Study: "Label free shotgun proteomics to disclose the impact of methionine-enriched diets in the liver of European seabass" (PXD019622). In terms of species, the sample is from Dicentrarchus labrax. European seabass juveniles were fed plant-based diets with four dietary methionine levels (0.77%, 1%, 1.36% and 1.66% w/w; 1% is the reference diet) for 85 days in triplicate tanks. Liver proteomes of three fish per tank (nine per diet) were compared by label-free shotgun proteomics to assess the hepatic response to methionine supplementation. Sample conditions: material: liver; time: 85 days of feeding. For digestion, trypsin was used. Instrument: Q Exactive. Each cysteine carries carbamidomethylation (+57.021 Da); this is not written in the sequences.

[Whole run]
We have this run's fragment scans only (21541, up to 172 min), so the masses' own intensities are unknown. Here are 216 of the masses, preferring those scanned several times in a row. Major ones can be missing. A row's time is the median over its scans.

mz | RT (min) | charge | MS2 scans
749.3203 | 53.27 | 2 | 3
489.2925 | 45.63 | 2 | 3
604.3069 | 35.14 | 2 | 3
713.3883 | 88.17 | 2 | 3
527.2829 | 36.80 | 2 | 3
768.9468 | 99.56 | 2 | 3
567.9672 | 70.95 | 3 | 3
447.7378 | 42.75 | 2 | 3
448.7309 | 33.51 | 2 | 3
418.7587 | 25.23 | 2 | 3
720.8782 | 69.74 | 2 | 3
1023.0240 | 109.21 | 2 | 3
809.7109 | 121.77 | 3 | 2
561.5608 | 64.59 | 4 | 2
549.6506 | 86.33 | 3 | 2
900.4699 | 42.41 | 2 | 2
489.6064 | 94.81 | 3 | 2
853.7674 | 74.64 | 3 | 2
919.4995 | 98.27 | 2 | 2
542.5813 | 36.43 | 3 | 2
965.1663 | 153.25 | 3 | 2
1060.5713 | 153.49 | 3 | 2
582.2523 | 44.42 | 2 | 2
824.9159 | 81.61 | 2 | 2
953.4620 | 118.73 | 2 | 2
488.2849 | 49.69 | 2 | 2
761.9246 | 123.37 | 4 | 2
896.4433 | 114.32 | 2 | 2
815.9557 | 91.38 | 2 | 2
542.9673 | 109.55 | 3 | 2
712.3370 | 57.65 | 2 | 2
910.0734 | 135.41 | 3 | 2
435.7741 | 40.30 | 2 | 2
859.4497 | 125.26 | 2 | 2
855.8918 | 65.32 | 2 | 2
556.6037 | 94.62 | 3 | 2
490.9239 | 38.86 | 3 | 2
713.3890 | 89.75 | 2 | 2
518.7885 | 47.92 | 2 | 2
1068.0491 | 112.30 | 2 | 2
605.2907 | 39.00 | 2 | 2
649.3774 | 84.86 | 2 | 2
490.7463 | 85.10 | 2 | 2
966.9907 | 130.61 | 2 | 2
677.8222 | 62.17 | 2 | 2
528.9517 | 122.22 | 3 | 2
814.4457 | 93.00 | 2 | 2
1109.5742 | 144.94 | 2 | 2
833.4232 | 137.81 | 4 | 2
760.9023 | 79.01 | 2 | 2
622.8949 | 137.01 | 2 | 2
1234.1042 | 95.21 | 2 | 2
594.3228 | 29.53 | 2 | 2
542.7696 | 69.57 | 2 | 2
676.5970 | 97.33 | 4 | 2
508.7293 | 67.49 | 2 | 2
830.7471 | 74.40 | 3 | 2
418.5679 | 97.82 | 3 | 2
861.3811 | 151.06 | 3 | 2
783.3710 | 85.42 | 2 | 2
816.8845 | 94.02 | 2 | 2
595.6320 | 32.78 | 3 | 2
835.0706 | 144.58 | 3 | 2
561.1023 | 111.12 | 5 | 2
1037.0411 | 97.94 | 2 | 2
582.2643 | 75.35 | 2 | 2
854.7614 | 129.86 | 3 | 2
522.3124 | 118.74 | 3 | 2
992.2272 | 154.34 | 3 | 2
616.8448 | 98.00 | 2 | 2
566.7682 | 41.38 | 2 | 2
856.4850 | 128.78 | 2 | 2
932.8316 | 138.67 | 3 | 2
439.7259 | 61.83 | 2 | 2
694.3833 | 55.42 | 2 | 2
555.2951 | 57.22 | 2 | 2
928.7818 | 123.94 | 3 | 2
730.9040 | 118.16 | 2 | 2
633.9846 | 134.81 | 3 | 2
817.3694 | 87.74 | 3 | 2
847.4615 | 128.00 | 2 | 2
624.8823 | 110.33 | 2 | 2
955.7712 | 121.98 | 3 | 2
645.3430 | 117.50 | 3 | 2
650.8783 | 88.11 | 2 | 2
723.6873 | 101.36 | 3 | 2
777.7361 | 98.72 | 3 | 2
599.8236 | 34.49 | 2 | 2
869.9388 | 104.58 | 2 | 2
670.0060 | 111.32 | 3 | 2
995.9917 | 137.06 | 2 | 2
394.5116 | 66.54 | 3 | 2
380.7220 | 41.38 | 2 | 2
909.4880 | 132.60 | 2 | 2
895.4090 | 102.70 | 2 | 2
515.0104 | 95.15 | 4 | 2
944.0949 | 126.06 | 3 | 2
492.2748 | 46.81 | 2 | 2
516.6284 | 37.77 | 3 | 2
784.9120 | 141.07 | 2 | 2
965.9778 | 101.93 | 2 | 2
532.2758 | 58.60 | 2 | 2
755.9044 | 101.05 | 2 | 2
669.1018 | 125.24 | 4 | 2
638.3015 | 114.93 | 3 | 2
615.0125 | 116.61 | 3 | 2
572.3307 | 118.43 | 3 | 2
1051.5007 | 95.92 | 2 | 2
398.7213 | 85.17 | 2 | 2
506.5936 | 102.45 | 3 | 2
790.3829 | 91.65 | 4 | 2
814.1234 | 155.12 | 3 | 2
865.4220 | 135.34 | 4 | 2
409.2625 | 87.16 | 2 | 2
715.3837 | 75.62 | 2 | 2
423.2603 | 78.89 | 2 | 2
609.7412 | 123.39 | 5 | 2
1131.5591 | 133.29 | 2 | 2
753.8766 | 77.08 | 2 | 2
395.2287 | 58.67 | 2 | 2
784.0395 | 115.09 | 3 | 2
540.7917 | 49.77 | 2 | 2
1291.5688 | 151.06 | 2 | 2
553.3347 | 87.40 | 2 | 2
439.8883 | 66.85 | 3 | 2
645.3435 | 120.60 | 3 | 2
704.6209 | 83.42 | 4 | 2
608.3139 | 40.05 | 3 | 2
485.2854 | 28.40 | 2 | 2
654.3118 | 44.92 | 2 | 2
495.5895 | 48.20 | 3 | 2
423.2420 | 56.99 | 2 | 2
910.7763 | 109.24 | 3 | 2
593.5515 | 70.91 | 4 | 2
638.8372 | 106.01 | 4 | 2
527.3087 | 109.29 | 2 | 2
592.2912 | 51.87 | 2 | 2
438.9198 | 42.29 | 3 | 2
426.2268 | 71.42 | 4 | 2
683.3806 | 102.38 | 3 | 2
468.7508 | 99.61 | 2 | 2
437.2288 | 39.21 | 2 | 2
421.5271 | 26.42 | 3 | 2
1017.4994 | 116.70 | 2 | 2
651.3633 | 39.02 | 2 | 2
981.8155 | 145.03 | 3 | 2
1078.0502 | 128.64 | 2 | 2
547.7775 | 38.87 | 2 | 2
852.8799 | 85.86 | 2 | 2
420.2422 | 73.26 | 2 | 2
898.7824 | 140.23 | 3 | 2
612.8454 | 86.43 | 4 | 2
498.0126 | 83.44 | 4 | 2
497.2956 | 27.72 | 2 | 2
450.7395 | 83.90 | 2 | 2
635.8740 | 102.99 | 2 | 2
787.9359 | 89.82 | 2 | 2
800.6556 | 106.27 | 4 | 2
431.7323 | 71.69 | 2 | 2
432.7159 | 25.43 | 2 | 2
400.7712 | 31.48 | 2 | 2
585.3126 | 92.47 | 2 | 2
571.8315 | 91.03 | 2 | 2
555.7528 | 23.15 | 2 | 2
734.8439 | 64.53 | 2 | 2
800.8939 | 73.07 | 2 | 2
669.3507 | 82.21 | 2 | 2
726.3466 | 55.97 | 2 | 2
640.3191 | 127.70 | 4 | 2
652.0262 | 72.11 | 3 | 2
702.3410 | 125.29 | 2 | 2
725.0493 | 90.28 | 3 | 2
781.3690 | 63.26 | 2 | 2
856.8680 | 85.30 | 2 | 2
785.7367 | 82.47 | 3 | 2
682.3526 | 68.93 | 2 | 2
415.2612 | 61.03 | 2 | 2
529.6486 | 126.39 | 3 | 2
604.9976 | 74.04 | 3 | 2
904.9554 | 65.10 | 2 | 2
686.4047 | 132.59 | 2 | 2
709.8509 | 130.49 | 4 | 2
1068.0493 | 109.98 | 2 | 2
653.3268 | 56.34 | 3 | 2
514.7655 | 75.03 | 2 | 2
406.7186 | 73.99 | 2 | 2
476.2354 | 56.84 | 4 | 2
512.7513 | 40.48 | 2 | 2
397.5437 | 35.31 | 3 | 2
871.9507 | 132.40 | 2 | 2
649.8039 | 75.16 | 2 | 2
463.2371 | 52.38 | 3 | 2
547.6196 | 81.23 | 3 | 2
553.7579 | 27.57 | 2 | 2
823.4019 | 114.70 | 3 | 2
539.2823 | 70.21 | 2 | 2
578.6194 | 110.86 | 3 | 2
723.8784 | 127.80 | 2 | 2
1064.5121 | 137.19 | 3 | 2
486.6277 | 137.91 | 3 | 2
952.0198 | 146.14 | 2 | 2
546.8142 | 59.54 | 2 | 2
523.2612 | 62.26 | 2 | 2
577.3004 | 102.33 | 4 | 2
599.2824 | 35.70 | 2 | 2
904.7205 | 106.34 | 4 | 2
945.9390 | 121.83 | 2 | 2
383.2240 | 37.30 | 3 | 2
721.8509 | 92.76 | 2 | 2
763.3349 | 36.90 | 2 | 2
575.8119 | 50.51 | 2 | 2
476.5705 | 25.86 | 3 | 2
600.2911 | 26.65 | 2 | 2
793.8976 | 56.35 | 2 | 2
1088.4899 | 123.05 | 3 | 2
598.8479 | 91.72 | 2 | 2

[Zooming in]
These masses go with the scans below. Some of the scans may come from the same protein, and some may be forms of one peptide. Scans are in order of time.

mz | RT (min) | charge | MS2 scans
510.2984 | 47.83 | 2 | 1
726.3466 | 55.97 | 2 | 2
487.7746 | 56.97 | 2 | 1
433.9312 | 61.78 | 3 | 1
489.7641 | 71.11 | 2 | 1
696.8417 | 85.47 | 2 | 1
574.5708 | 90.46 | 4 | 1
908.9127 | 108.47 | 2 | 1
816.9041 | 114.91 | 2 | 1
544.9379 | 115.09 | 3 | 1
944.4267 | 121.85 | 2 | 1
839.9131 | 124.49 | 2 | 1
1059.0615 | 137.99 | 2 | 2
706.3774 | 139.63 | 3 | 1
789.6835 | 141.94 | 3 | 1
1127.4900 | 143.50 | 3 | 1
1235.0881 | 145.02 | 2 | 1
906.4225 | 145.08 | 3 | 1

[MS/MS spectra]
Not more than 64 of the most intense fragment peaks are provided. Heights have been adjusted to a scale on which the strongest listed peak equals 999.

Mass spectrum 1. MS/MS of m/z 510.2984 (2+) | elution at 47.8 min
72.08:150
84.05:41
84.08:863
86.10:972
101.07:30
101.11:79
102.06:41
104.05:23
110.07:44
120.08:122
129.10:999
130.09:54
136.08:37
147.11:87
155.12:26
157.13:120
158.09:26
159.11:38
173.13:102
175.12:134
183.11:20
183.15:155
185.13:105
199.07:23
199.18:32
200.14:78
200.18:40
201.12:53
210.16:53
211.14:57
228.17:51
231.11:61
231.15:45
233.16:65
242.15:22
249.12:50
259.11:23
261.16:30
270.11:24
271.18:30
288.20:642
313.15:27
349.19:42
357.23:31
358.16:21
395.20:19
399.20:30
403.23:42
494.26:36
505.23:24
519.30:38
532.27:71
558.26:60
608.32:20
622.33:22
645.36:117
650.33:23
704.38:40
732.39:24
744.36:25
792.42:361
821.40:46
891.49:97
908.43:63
Labelled peaks: 175.12 y1, 288.20 y2, 403.23 y3, 532.27 y4, 645.36 y5, 792.42 y6, 891.49 y7, 228.17 b2, 732.39 b6, 158.09 y1-NH3, 271.18 y2-NH3, 210.16 b2-H2O, 211.14 b2-NH3, 357.23 b3-H2O, 101.11 a1, 200.18 a2, 233.16 internal-FI-CO, 261.16 internal-FI, 358.16 internal-IED, 505.23 internal-FIED, 72.08 immonium V, 84.05 immonium E-H2O, 84.08 immonium K-NH3, 86.10 immonium L/I, 102.06 immonium E, 120.08 immonium F
Potential peptides:
- KVFIEDLR: confident, 99%
Protein: Argininosuccinate synthase (ASS, A0A162BRL2)

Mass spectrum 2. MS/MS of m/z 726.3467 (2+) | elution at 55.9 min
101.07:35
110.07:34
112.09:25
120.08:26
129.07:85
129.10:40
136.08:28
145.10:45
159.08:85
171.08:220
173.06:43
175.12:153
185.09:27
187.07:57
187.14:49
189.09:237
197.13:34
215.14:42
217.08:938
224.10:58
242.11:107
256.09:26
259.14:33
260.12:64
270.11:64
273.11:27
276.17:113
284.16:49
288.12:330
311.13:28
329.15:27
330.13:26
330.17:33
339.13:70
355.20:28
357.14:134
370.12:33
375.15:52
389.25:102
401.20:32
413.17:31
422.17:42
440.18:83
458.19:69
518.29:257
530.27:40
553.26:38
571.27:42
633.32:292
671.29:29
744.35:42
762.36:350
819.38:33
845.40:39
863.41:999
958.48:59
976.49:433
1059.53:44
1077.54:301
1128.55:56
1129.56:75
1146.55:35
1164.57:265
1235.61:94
Labelled peaks: 175.12 y1, 276.17 y2, 389.25 y3, 518.29 y4, 633.32 y5, 762.36 y6, 863.41 y7, 976.49 y8, 1077.54 y9, 1164.57 y10, 1235.61 y11, 217.08 b2, 288.12 b3, 375.15 b4, 259.14 y2-NH3, 744.35 y6-H2O, 845.40 y7-H2O, 958.48 y8-H2O, 1059.53 y9-H2O, 530.27 y9-H2O^2+, 1146.55 y10-H2O, 270.11 b3-H2O, 357.14 b4-H2O, 458.19 b5-H2O, 571.27 b6-H2O, 189.09 a2, 260.12 a3, 159.08 internal-AS, 187.07 internal-DA, 187.14 internal-TL-CO, 197.13 internal-TL-H2O, 215.14 internal-TL, 112.09 immonium R-NH3
Potential peptides:
- TDASTLTEDEITR: confident, 99%
Protein: C-1-tetrahydrofolate synthase, cytoplasmic (A0A8C4EMD1)

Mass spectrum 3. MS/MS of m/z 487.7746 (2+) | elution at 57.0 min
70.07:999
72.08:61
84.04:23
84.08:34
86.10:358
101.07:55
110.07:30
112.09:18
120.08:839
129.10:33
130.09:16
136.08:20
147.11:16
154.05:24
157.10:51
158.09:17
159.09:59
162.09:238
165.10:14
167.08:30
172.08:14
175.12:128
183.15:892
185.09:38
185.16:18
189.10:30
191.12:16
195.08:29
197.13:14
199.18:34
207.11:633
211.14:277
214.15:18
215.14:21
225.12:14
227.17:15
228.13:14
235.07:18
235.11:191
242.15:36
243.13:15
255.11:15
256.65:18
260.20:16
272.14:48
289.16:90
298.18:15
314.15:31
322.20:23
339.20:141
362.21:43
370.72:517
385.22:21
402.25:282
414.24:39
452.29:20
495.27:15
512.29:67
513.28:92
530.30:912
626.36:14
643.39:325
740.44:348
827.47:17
Labelled peaks: 175.12 y1, 289.16 y2, 402.25 y3, 530.30 y4, 643.39 y5, 322.20 y5^2+, 740.44 y6, 370.72 y6^2+, 827.47 y7, 414.24 y7^2+, 235.11 b2, 158.09 y1-NH3, 272.14 y2-NH3, 385.22 y3-NH3, 512.29 y4-H2O, 513.28 y4-NH3, 626.36 y5-NH3, 362.21 y6-NH3^2+, 314.15 b3-H2O, 207.11 a2, 157.10 internal-SP-CO, 167.08 internal-SP-H2O, 183.15 internal-PI-CO, 185.09 internal-SP, 211.14 internal-PI, 214.15 internal-IQ-CO, 228.13 internal-IN, 242.15 internal-IQ, 298.18 internal-SPI, 339.20 internal-PIQ, 452.29 internal-PIQI, 70.07 immonium P, 84.04 immonium Q-NH3, 86.10 immonium L/I, 101.07 immonium Q, 112.09 immonium R-NH3, 120.08 immonium F
Potential peptides:
- FSPIQINR: confident, 99%
Protein: C-1-tetrahydrofolate synthase, cytoplasmic (A0A8C4EMD1)

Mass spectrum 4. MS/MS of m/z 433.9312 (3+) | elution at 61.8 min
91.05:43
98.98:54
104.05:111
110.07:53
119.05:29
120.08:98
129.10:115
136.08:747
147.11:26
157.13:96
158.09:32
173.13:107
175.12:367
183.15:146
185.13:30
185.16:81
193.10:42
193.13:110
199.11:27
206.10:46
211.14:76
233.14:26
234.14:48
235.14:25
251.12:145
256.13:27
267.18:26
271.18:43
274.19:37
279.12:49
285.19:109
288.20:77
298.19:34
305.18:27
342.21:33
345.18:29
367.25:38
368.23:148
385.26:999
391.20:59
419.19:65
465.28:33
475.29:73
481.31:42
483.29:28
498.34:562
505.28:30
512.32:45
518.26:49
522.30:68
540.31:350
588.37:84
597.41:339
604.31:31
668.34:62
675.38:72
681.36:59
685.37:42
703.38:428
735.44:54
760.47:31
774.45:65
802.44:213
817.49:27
Labelled peaks: 175.12 y1, 288.20 y2, 385.26 y3, 193.13 y3^2+, 498.34 y4, 597.41 y5, 760.47 y6, 817.49 y7, 285.19 b3, 483.29 b5, 540.31 b6, 703.38 b7, 802.44 b8, 158.09 y1-NH3, 271.18 y2-NH3, 367.25 y3-H2O, 368.23 y3-NH3, 481.31 y4-NH3, 267.18 b3-H2O, 465.28 b5-H2O, 233.14 b5-H2O^2+, 522.30 b6-H2O, 685.37 b7-H2O, 512.32 a6, 675.38 a7, 774.45 a8, 183.15 internal-LP-CO, 199.11 internal-PT, 211.14 internal-LP, 256.13 internal-PTG, 419.19 internal-PTGY, 518.26 internal-PTGYV, 136.08 immonium Y
Potential peptides:
- KGVPTGYVLPIR: confident, 99%
Protein: C-1-tetrahydrofolate synthase, cytoplasmic (A0A8C4EMD1)

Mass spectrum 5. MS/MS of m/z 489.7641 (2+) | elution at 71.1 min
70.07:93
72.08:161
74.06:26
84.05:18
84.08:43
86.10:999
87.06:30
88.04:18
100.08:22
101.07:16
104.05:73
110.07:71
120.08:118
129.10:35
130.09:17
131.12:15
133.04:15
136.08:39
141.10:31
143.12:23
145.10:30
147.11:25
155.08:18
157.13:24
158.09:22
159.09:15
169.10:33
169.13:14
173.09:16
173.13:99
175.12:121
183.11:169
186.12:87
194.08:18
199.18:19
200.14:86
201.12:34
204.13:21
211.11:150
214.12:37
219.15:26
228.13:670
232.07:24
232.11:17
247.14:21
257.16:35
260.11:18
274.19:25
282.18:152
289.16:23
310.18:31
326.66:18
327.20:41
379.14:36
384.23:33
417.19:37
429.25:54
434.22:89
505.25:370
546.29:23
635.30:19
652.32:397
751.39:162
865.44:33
Labelled peaks: 175.12 y1, 274.19 y2, 434.22 y3, 505.25 y4, 652.32 y5, 326.66 y5^2+, 751.39 y6, 865.44 y7, 228.13 b2, 327.20 b3, 158.09 y1-NH3, 257.16 y2-NH3, 417.19 y3-NH3, 635.30 y5-NH3, 211.11 b2-NH3, 310.18 b3-NH3, 200.14 a2, 186.12 internal-NV-CO, 214.12 internal-NV, 219.15 internal-VF-CO, 232.07 internal-AC, 232.11 internal-CV-CO, 247.14 internal-VF, 260.11 internal-CV, 379.14 internal-FAC, 72.08 immonium V, 86.10 immonium L/I, 87.06 immonium N, 120.08 immonium F, 133.04 immonium C(cam)
Potential peptides:
- LNVFACVR: confident, 99%
Protein: C-1-tetrahydrofolate synthase, cytoplasmic (A0A8C4EMD1)

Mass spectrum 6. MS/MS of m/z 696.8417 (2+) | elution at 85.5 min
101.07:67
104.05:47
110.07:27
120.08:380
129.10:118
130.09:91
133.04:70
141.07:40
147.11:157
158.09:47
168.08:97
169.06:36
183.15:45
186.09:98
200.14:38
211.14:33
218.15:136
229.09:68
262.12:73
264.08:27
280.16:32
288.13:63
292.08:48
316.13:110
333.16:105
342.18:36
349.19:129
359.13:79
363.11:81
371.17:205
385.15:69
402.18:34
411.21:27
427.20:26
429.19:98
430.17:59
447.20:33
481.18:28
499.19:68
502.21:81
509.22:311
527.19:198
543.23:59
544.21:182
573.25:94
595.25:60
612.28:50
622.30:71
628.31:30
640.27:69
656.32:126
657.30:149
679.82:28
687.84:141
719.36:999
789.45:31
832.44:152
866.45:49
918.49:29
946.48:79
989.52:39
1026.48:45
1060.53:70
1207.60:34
Labelled peaks: 147.11 y1, 218.15 y2, 349.19 y3, 509.22 y4, 622.30 y5, 719.36 y6, 832.44 y7, 946.48 y8, 1060.53 y9, 1207.60 y10, 186.09 b2, 333.16 b3, 447.20 b4, 129.10 y1-H2O, 130.09 y1-NH3, 200.14 y2-H2O, 168.08 b2-H2O, 169.06 b2-NH3, 316.13 b3-NH3, 429.19 b4-H2O, 430.17 b4-NH3, 543.23 b5-H2O, 544.21 b5-NH3, 656.32 b6-H2O, 657.30 b6-NH3, 866.45 b8-H2O, 1026.48 b9-H2O, 101.07 a1, 158.09 a2, 687.84 parent-H2O^2+, 183.15 internal-LP-CO, 211.14 internal-LP, 229.09 internal-NN, 262.12 internal-FN, 264.08 internal-CM-CO, 292.08 internal-CM, 342.18 internal-NNL, 363.11 internal-CMA, 371.17 internal-PIC, 502.21 internal-PICM, 573.25 internal-PICMA, 104.05 immonium M, 120.08 immonium F, 133.04 immonium C(cam)
Potential peptides:
- QGFNNLPICMAK: confident, 99%
Protein: C-1-tetrahydrofolate synthase, cytoplasmic (A0A8C4EMD1)

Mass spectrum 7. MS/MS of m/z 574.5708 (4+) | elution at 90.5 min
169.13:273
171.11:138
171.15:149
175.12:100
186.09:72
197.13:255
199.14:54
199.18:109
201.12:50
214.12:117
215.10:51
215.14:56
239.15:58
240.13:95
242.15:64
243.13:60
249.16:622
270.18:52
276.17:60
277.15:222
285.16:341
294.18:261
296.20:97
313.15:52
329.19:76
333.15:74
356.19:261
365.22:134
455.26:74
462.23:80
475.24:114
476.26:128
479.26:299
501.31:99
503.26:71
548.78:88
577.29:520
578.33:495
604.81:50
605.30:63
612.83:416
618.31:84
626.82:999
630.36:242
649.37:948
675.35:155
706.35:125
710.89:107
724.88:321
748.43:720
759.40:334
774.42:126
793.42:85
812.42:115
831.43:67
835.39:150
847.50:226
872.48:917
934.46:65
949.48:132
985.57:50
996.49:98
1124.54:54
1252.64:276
Labelled peaks: 294.18 y2, 365.22 y3, 479.26 y4, 240.13 y4^2+, 578.33 y5, 649.37 y6, 748.43 y7, 847.50 y8, 812.42 b7, 949.48 b8, 475.24 b8^2+, 548.78 b9^2+, 577.29 b10^2+, 1252.64 b11, 626.82 b11^2+, 675.35 b12^2+, 724.88 b13^2+, 774.42 b14^2+, 276.17 y2-H2O, 277.15 y2-NH3, 462.23 y4-NH3, 239.15 b2-H2O, 618.31 b11-NH3^2+, 169.13 internal-VP-CO, 171.11 internal-VA, 171.15 internal-VV-CO, 186.09 internal-NA, 197.13 internal-VP, 199.14 internal-VV, 214.12 internal-VN, 215.14 internal-IE-CO, 242.15 internal-QI, 243.13 internal-IE, 270.18 internal-VVA, 285.16 internal-AVN, 296.20 internal-VPV, 333.15 internal-NAF, 356.19 internal-AVNA
Potential peptides:
- KQIENAQHFGVPVVVAVNAFK: confident, 99%
Protein: C-1-tetrahydrofolate synthase, cytoplasmic (A0A8C4EMD1)

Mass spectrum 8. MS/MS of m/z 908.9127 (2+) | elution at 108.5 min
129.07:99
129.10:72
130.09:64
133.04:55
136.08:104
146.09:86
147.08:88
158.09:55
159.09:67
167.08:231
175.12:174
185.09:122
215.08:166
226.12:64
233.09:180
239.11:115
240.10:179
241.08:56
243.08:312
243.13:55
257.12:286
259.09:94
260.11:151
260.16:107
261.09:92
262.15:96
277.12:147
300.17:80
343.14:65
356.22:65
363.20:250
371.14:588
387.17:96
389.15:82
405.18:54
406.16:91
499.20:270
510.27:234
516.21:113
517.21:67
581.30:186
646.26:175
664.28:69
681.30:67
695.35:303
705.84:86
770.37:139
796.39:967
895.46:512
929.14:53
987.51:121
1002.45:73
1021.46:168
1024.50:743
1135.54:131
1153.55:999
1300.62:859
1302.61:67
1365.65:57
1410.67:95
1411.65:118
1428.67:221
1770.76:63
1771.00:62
Labelled peaks: 175.12 y1, 262.15 y2, 363.20 y3, 510.27 y4, 581.30 y5, 695.35 y6, 796.39 y7, 895.46 y8, 1024.50 y9, 1153.55 y10, 1300.62 y11, 1428.67 y12, 261.09 b2, 389.15 b3, 517.21 b4, 664.28 b5, 158.09 y1-NH3, 1135.54 y10-H2O, 1410.67 y12-H2O, 1411.65 y12-NH3, 705.84 y12-H2O^2+, 243.08 b2-H2O, 371.14 b3-H2O, 499.20 b4-H2O, 646.26 b5-H2O, 233.09 a2, 241.08 internal-EE-H2O, 257.12 internal-QQ, 259.09 internal-EE, 260.11 internal-MQ, 277.12 internal-FE, 387.17 internal-QFE-H2O, 405.18 internal-QFE, 406.16 internal-FEE
Potential peptides:
- EMQQFEEVTNAFTSR: confident, 99%
Protein: NADH dehydrogenase [ubiquinone] 1 beta subcomplex subunit 10 (ndufb10, A0A8C4ETK5)

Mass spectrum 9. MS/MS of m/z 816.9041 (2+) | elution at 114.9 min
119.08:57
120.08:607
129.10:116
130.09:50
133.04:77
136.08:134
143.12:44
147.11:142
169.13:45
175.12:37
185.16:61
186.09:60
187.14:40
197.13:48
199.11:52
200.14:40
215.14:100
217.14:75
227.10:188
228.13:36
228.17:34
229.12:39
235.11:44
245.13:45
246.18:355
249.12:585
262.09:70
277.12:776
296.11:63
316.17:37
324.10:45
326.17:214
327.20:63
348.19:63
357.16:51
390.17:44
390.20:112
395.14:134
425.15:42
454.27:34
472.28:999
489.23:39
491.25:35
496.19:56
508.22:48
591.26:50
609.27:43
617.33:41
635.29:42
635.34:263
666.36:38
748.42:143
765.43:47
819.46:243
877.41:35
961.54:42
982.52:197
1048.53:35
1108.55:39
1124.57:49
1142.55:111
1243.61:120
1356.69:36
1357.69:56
Labelled peaks: 147.11 y1, 246.18 y2, 472.28 y4, 635.34 y5, 748.42 y6, 819.46 y7, 982.52 y8, 1142.55 y9, 1243.61 y10, 1356.69 y11, 277.12 b2, 390.20 b3, 491.25 b4, 129.10 y1-H2O, 130.09 y1-NH3, 228.17 y2-H2O, 454.27 y4-H2O, 617.33 y5-H2O, 249.12 a2, 187.14 internal-LT-CO, 197.13 internal-LT-H2O, 199.11 internal-PE-CO, 215.14 internal-LT, 227.10 internal-PE, 229.12 internal-EV, 235.11 internal-YA, 262.09 internal-TC, 296.11 internal-CY-CO, 324.10 internal-CY, 326.17 internal-PEV, 348.19 internal-YAL, 390.17 internal-YPE, 395.14 internal-CYA, 425.15 internal-TCY, 489.23 internal-YPEV, 496.19 internal-TCYA, 508.22 internal-CYAL, 120.08 immonium F, 133.04 immonium C(cam), 136.08 immonium Y, 1357.69 y11 isotope
Potential peptides:
- FELTCYALYPEVK: confident, 99%
Protein: Argininosuccinate synthase (ASS, A0A162BRL2)

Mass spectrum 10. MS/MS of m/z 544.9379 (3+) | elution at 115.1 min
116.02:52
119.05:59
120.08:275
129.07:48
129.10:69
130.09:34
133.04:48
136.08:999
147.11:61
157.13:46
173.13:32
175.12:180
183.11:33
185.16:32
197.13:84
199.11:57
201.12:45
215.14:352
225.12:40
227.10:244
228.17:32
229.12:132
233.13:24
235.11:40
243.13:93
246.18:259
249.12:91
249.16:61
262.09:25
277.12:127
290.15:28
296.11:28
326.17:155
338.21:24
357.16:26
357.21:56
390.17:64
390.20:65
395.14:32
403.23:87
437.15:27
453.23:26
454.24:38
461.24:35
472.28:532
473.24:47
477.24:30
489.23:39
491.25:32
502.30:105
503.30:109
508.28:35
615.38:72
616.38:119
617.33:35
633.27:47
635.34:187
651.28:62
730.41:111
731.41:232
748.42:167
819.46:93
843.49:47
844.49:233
The same neutral mass as scan 9, at another charge and at about the same time. Shared peaks include that scan's b3, b4, y1, y2, y4, y5, y6 and y7.
Labelled peaks: 147.11 y1, 246.18 y2, 472.28 y4, 635.34 y5, 748.42 y6, 819.46 y7, 277.12 b2, 390.20 b3, 491.25 b4, 651.28 b5, 129.10 y1-H2O, 130.09 y1-NH3, 228.17 y2-H2O, 357.21 y3-H2O, 617.33 y5-H2O, 730.41 y6-H2O, 473.24 b4-H2O, 633.27 b5-H2O, 249.12 a2, 197.13 internal-LT-H2O, 199.11 internal-PE-CO, 201.12 internal-EV-CO, 215.14 internal-LT, 225.12 internal-EL-H2O, 227.10 internal-PE, 229.12 internal-EV, 235.11 internal-YA, 243.13 internal-EL, 262.09 internal-TC, 326.17 internal-PEV, 390.17 internal-YPE, 395.14 internal-CYA, 489.23 internal-YPEV, 120.08 immonium F, 133.04 immonium C(cam), 136.08 immonium Y
Potential peptides:
- FELTCYALYPEVK: confident, 99%
Protein: Argininosuccinate synthase (ASS, A0A162BRL2)

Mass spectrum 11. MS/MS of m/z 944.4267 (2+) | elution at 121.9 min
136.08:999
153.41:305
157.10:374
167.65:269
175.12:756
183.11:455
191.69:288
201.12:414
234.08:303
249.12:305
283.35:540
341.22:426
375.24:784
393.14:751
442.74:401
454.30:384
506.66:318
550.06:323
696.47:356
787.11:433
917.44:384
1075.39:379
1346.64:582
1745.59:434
Labelled peaks: no ion series assigned
Potential peptides: unassigned

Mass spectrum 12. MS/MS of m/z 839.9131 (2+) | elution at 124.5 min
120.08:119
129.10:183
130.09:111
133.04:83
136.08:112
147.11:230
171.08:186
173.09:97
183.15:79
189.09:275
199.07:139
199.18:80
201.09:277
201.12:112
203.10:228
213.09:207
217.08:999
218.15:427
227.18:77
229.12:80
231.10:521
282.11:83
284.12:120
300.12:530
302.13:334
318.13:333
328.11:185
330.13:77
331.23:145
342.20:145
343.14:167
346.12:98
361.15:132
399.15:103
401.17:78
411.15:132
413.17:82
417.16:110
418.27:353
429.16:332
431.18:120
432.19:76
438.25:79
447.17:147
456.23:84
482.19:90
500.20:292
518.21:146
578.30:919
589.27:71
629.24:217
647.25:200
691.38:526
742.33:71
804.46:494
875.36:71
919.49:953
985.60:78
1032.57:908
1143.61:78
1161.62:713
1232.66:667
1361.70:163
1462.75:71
Labelled peaks: 147.11 y1, 218.15 y2, 331.23 y3, 418.27 y4, 578.30 y5, 691.38 y6, 804.46 y7, 919.49 y8, 1032.57 y9, 1161.62 y10, 1232.66 y11, 1361.70 y12, 1462.75 y13, 217.08 b2, 318.13 b3, 447.17 b4, 518.21 b5, 647.25 b6, 875.36 b8, 129.10 y1-H2O, 130.09 y1-NH3, 201.12 y2-NH3, 1143.61 y10-H2O, 199.07 b2-H2O, 300.12 b3-H2O, 429.16 b4-H2O, 500.20 b5-H2O, 629.24 b6-H2O, 742.33 b7-H2O, 189.09 a2, 173.09 internal-EA-CO, 199.18 internal-LI-CO, 201.09 internal-EA, 203.10 internal-TE-CO, 213.09 internal-TE-H2O, 227.18 internal-LI, 229.12 internal-LD, 231.10 internal-TE, 284.12 internal-TEA-H2O, 302.13 internal-TEA, 328.11 internal-DTE-H2O, 330.13 internal-EAE, 342.20 internal-LDL, 343.14 internal-ICS-H2O, 346.12 internal-DTE, 361.15 internal-ICS, 417.16 internal-DTEA, 431.18 internal-TEAE, 432.19 internal-CSIA, 133.04 immonium C(cam)
Potential peptides:
- TDTEAELDLICSIAK: confident, 99%
Protein: C-1-tetrahydrofolate synthase, cytoplasmic (A0A8C4EMD1)

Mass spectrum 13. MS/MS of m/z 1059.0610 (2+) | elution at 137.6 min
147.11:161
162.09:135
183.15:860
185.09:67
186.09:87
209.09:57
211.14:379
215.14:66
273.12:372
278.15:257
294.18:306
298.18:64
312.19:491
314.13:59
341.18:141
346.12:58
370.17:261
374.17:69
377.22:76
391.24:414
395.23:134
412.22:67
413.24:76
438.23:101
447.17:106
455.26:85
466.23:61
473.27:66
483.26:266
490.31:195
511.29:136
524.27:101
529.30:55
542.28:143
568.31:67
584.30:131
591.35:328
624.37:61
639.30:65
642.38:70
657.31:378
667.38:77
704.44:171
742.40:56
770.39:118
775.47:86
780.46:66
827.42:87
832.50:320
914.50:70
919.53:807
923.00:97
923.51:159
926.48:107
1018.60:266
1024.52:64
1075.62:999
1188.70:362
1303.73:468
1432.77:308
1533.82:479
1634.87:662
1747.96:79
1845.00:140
Labelled peaks: 147.11 y1, 278.15 y2, 391.24 y3, 490.31 y4, 591.35 y5, 704.44 y6, 775.47 y7, 832.50 y8, 919.53 y9, 1018.60 y10, 1075.62 y11, 1188.70 y12, 1303.73 y13, 1432.77 y14, 1533.82 y15, 1634.87 y16, 1747.96 y17, 1845.00 y18, 923.00 y18^2+, 273.12 b3, 370.17 b4, 483.26 b5, 584.30 b6, 466.23 b5-NH3, 455.26 a5, 183.15 internal-PI-CO, 186.09 internal-GQ, 211.14 internal-PI, 215.14 internal-IT, 294.18 internal-PIT-H2O, 312.19 internal-PIT, 346.12 internal-TED, 413.24 internal-PITT, 447.17 internal-TTED, 542.28 internal-PITTE, 657.31 internal-PITTED, 923.51 y18^2+ isotope
Potential peptides:
- SGQPITTEDLGVSGALTVLMK: confident, 99%
Protein: C-1-tetrahydrofolate synthase, cytoplasmic (A0A8C4EMD1)

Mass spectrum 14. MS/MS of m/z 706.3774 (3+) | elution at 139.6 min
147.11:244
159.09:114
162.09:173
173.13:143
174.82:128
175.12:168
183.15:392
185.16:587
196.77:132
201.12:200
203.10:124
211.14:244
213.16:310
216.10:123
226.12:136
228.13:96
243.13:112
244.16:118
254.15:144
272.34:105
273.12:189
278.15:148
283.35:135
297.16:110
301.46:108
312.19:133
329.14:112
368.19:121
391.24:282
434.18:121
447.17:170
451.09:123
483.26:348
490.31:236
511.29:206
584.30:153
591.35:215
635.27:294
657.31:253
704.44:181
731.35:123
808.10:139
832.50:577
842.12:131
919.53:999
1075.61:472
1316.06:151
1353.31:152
The same neutral mass as scan 13, at another charge, but 2 min later. The peaks in common include scan 13's y2, y3, y4, y5, y6, y8, y9 and y11.
Labelled peaks: 147.11 y1, 278.15 y2, 391.24 y3, 490.31 y4, 591.35 y5, 704.44 y6, 832.50 y8, 919.53 y9, 1075.61 y11, 273.12 b3, 483.26 b5, 584.30 b6, 216.10 internal-SGA, 312.19 internal-PIT, 447.17 internal-TTED, 657.31 internal-PITTED
Potential peptides:
- SGQPITTEDLGVSGALTVLMK: confident, 99%
Protein: C-1-tetrahydrofolate synthase, cytoplasmic (A0A8C4EMD1)

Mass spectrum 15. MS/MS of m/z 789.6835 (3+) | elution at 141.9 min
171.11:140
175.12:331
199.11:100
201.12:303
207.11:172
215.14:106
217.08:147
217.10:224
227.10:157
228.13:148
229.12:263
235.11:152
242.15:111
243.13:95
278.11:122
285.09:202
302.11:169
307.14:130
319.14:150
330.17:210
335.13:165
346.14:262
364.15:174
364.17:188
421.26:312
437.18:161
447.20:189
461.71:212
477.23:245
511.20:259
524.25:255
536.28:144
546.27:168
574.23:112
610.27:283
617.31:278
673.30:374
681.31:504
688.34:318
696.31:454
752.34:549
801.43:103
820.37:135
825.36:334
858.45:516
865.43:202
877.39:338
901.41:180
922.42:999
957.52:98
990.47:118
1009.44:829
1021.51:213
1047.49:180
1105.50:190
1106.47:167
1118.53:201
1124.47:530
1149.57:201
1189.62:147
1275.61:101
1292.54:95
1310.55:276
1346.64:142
Labelled peaks: 175.12 y1, 421.26 y3, 536.28 y4, 696.31 y5, 825.36 y6, 922.42 y7, 461.71 y7^2+, 1009.44 y8, 1124.47 y9, 1310.55 y10, 235.11 b2, 364.15 b3, 477.23 b4, 1292.54 y10-H2O, 217.10 b2-H2O, 346.14 b3-H2O, 207.11 a2, 319.14 internal-NGF, 330.17 internal-SEL, 335.13 internal-YNG
Potential peptides:
- FSELVYNGFWDSPECDFVR: confident, 99%
Protein: Argininosuccinate synthase (ASS, A0A162BRL2)
Apparently also in the isolation window: VEPGSTCAVFGLGAVGLAAVM[+15.9949]GCK/3 at m/z 789.72, with 229.12 b2, 307.14 y2, 364.17 y3, 511.20 y4, 610.27 y5, 681.31 y6, 752.34 y7, 865.43 y8, 901.41 b9, 1021.51 y10, 1105.50 b11, 1149.57 y12, 1275.61 b13, 1346.64 b14

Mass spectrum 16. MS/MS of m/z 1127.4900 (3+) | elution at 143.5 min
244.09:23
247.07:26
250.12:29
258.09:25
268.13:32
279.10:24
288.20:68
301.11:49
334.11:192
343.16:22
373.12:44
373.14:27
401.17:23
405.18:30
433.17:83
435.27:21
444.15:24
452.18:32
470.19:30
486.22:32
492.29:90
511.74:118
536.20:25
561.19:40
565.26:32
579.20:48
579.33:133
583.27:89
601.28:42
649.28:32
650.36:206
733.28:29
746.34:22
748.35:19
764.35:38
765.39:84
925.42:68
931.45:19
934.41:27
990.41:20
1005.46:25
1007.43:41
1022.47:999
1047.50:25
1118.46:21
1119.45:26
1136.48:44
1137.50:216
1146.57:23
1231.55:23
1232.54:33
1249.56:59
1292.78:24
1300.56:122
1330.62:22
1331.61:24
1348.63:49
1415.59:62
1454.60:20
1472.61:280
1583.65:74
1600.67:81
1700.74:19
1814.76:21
Labelled peaks: 288.20 y2, 435.27 y3, 492.29 y4, 579.33 y5, 650.36 y6, 765.39 y7, 925.42 y8, 1022.47 y9, 511.74 y9^2+, 1137.50 y10, 1300.56 y11, 1415.59 y12, 1472.61 y13, 1600.67 y14, 1814.76 y16, 401.17 b4, 601.28 b6, 764.35 b7, 1007.43 b9, 1136.48 b10, 1249.56 b11, 1348.63 b12, 1454.60 y13-H2O, 1583.65 y14-NH3, 470.19 b5-H2O, 583.27 b6-H2O, 746.34 b7-H2O, 990.41 b9-NH3, 1118.46 b10-H2O, 1119.45 b10-NH3, 1231.55 b11-H2O, 1232.54 b11-NH3, 1330.62 b12-H2O, 1331.61 b12-NH3, 244.09 internal-NE, 247.07 internal-MD, 258.09 internal-PC, 279.10 internal-DY, 301.11 internal-QGD, 334.11 internal-SMD, 343.16 internal-DVQ, 373.12 internal-DPC, 433.17 internal-VSMD, 444.15 internal-PCDA, 486.22 internal-NEEL, 536.20 internal-YNEE
Potential peptides:
- DSPTSLYNEELVSMDVQGDYDPCDASGFIR: confident, 99%
Protein: Argininosuccinate synthase (ASS, A0A162BRL2)

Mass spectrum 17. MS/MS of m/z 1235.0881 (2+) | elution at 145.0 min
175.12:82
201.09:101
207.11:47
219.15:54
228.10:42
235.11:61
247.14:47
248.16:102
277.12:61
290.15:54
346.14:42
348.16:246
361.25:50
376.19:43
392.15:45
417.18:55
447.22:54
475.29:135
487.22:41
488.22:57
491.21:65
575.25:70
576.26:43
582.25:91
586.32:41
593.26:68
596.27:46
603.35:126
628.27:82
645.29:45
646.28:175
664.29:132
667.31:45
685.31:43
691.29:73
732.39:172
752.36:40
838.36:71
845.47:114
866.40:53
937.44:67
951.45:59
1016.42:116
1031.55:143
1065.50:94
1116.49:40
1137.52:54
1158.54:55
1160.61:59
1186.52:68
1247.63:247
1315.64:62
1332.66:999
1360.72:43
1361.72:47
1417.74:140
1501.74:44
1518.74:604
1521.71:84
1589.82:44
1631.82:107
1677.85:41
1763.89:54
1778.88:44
Labelled peaks: 175.12 y1, 290.15 y2, 582.25 y4, 752.36 y6, 866.40 y7, 937.44 y8, 1065.50 y9, 1332.66 y12, 1518.74 y13, 1631.82 y14, 1778.88 y15, 201.09 b2, 348.16 b3, 447.22 b4, 576.26 b5, 691.29 b6, 838.36 b7, 951.45 b8, 1137.52 b9, 664.29 y5-NH3, 1315.64 y12-NH3, 219.15 internal-FV-CO, 247.14 internal-FV, 277.12 internal-EF, 376.19 internal-EFV, 392.15 internal-EDF, 491.21 internal-FVED
Potential peptides:
- AEFVEDFIWPAVQANAVYEDR: confident, 99%
Protein: Argininosuccinate synthase (ASS, A0A162BRL2)

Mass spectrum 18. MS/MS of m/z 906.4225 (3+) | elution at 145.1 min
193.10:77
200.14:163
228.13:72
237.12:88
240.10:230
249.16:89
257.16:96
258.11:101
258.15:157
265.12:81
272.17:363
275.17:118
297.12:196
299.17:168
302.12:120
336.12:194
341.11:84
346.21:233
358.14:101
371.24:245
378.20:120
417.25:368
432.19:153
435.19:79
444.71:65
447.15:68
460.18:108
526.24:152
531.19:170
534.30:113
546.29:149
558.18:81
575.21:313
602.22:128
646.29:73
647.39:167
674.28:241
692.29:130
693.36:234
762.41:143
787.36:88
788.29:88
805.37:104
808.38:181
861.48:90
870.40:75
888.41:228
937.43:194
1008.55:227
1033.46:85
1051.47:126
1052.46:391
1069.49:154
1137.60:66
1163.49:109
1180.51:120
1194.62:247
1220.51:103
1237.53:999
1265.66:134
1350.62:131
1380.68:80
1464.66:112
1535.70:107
Labelled peaks: 275.17 y2, 346.21 y3, 417.25 y4, 546.29 y5, 693.36 y6, 808.38 y7, 937.43 y8, 1052.46 y9, 1180.51 y10, 1237.53 y11, 1350.62 y12, 1464.66 y13, 1535.70 y14, 258.11 b2, 692.29 b6, 805.37 b7, 1069.49 b9, 257.16 y2-H2O, 258.15 y2-NH3, 1163.49 y10-NH3, 1220.51 y11-NH3, 240.10 b2-H2O, 297.12 b3-H2O, 460.18 b4-H2O, 575.21 b5-H2O, 674.28 b6-H2O, 787.36 b7-H2O, 888.41 b8-H2O, 1051.47 b9-H2O, 200.14 internal-NI-CO, 228.13 internal-NI, 237.12 internal-TY-CO, 265.12 internal-TY, 299.17 internal-LAN, 336.12 internal-GYD, 378.20 internal-ITY, 435.19 internal-GYDV
Potential peptides:
- EQGYDVITYLANIGQDEDFEAAQK: confident, 99%
Protein: Argininosuccinate synthase (ASS, A0A162BRL2)

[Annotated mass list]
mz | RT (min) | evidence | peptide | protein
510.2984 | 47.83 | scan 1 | KVFIEDLR | ASS
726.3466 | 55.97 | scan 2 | TDASTLTEDEITR | C-1-tetrahydrofolate synthase, cytoplasmic (A0A8C4EMD1)
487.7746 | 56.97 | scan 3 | FSPIQINR | C-1-tetrahydrofolate synthase, cytoplasmic (A0A8C4EMD1)
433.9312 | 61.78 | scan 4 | KGVPTGYVLPIR | C-1-tetrahydrofolate synthase, cytoplasmic (A0A8C4EMD1)
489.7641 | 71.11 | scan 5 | LNVFACVR | C-1-tetrahydrofolate synthase, cytoplasmic (A0A8C4EMD1)
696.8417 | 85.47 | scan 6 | QGFNNLPICMAK | C-1-tetrahydrofolate synthase, cytoplasmic (A0A8C4EMD1)
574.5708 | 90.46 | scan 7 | KQIENAQHFGVPVVVAVNAFK | C-1-tetrahydrofolate synthase, cytoplasmic (A0A8C4EMD1)
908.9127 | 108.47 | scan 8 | EMQQFEEVTNAFTSR | ndufb10
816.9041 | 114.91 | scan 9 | FELTCYALYPEVK | ASS
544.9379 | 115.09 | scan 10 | FELTCYALYPEVK | ASS
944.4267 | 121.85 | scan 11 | unlabelled | -
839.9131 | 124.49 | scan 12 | TDTEAELDLICSIAK | C-1-tetrahydrofolate synthase, cytoplasmic (A0A8C4EMD1)
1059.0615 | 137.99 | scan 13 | SGQPITTEDLGVSGALTVLMK | C-1-tetrahydrofolate synthase, cytoplasmic (A0A8C4EMD1)
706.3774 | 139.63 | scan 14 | SGQPITTEDLGVSGALTVLMK | C-1-tetrahydrofolate synthase, cytoplasmic (A0A8C4EMD1)
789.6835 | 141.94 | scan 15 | FSELVYNGFWDSPECDFVR | ASS
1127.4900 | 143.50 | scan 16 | DSPTSLYNEELVSMDVQGDYDPCDASGFIR | ASS
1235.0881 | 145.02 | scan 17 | AEFVEDFIWPAVQANAVYEDR | ASS
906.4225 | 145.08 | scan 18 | EQGYDVITYLANIGQDEDFEAAQK | ASS

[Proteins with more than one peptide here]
- Scans 1, 9, 10, 15, 16, 17 and 18: 6 peptides of Argininosuccinate synthase (ASS, A0A162BRL2). These scans cover residues 26-49, 58-86, 128-140, 317-335 and 364-393 of its 413 residues.
- Scans 2, 3, 4, 5, 6, 7, 12, 13 and 14: 8 peptides of C-1-tetrahydrofolate synthase, cytoplasmic (A0A8C4EMD1). These scans cover residues 429-436, 515-522, 531-543, 622-642, 766-801, 881-892 and 904-915 of its 961 residues.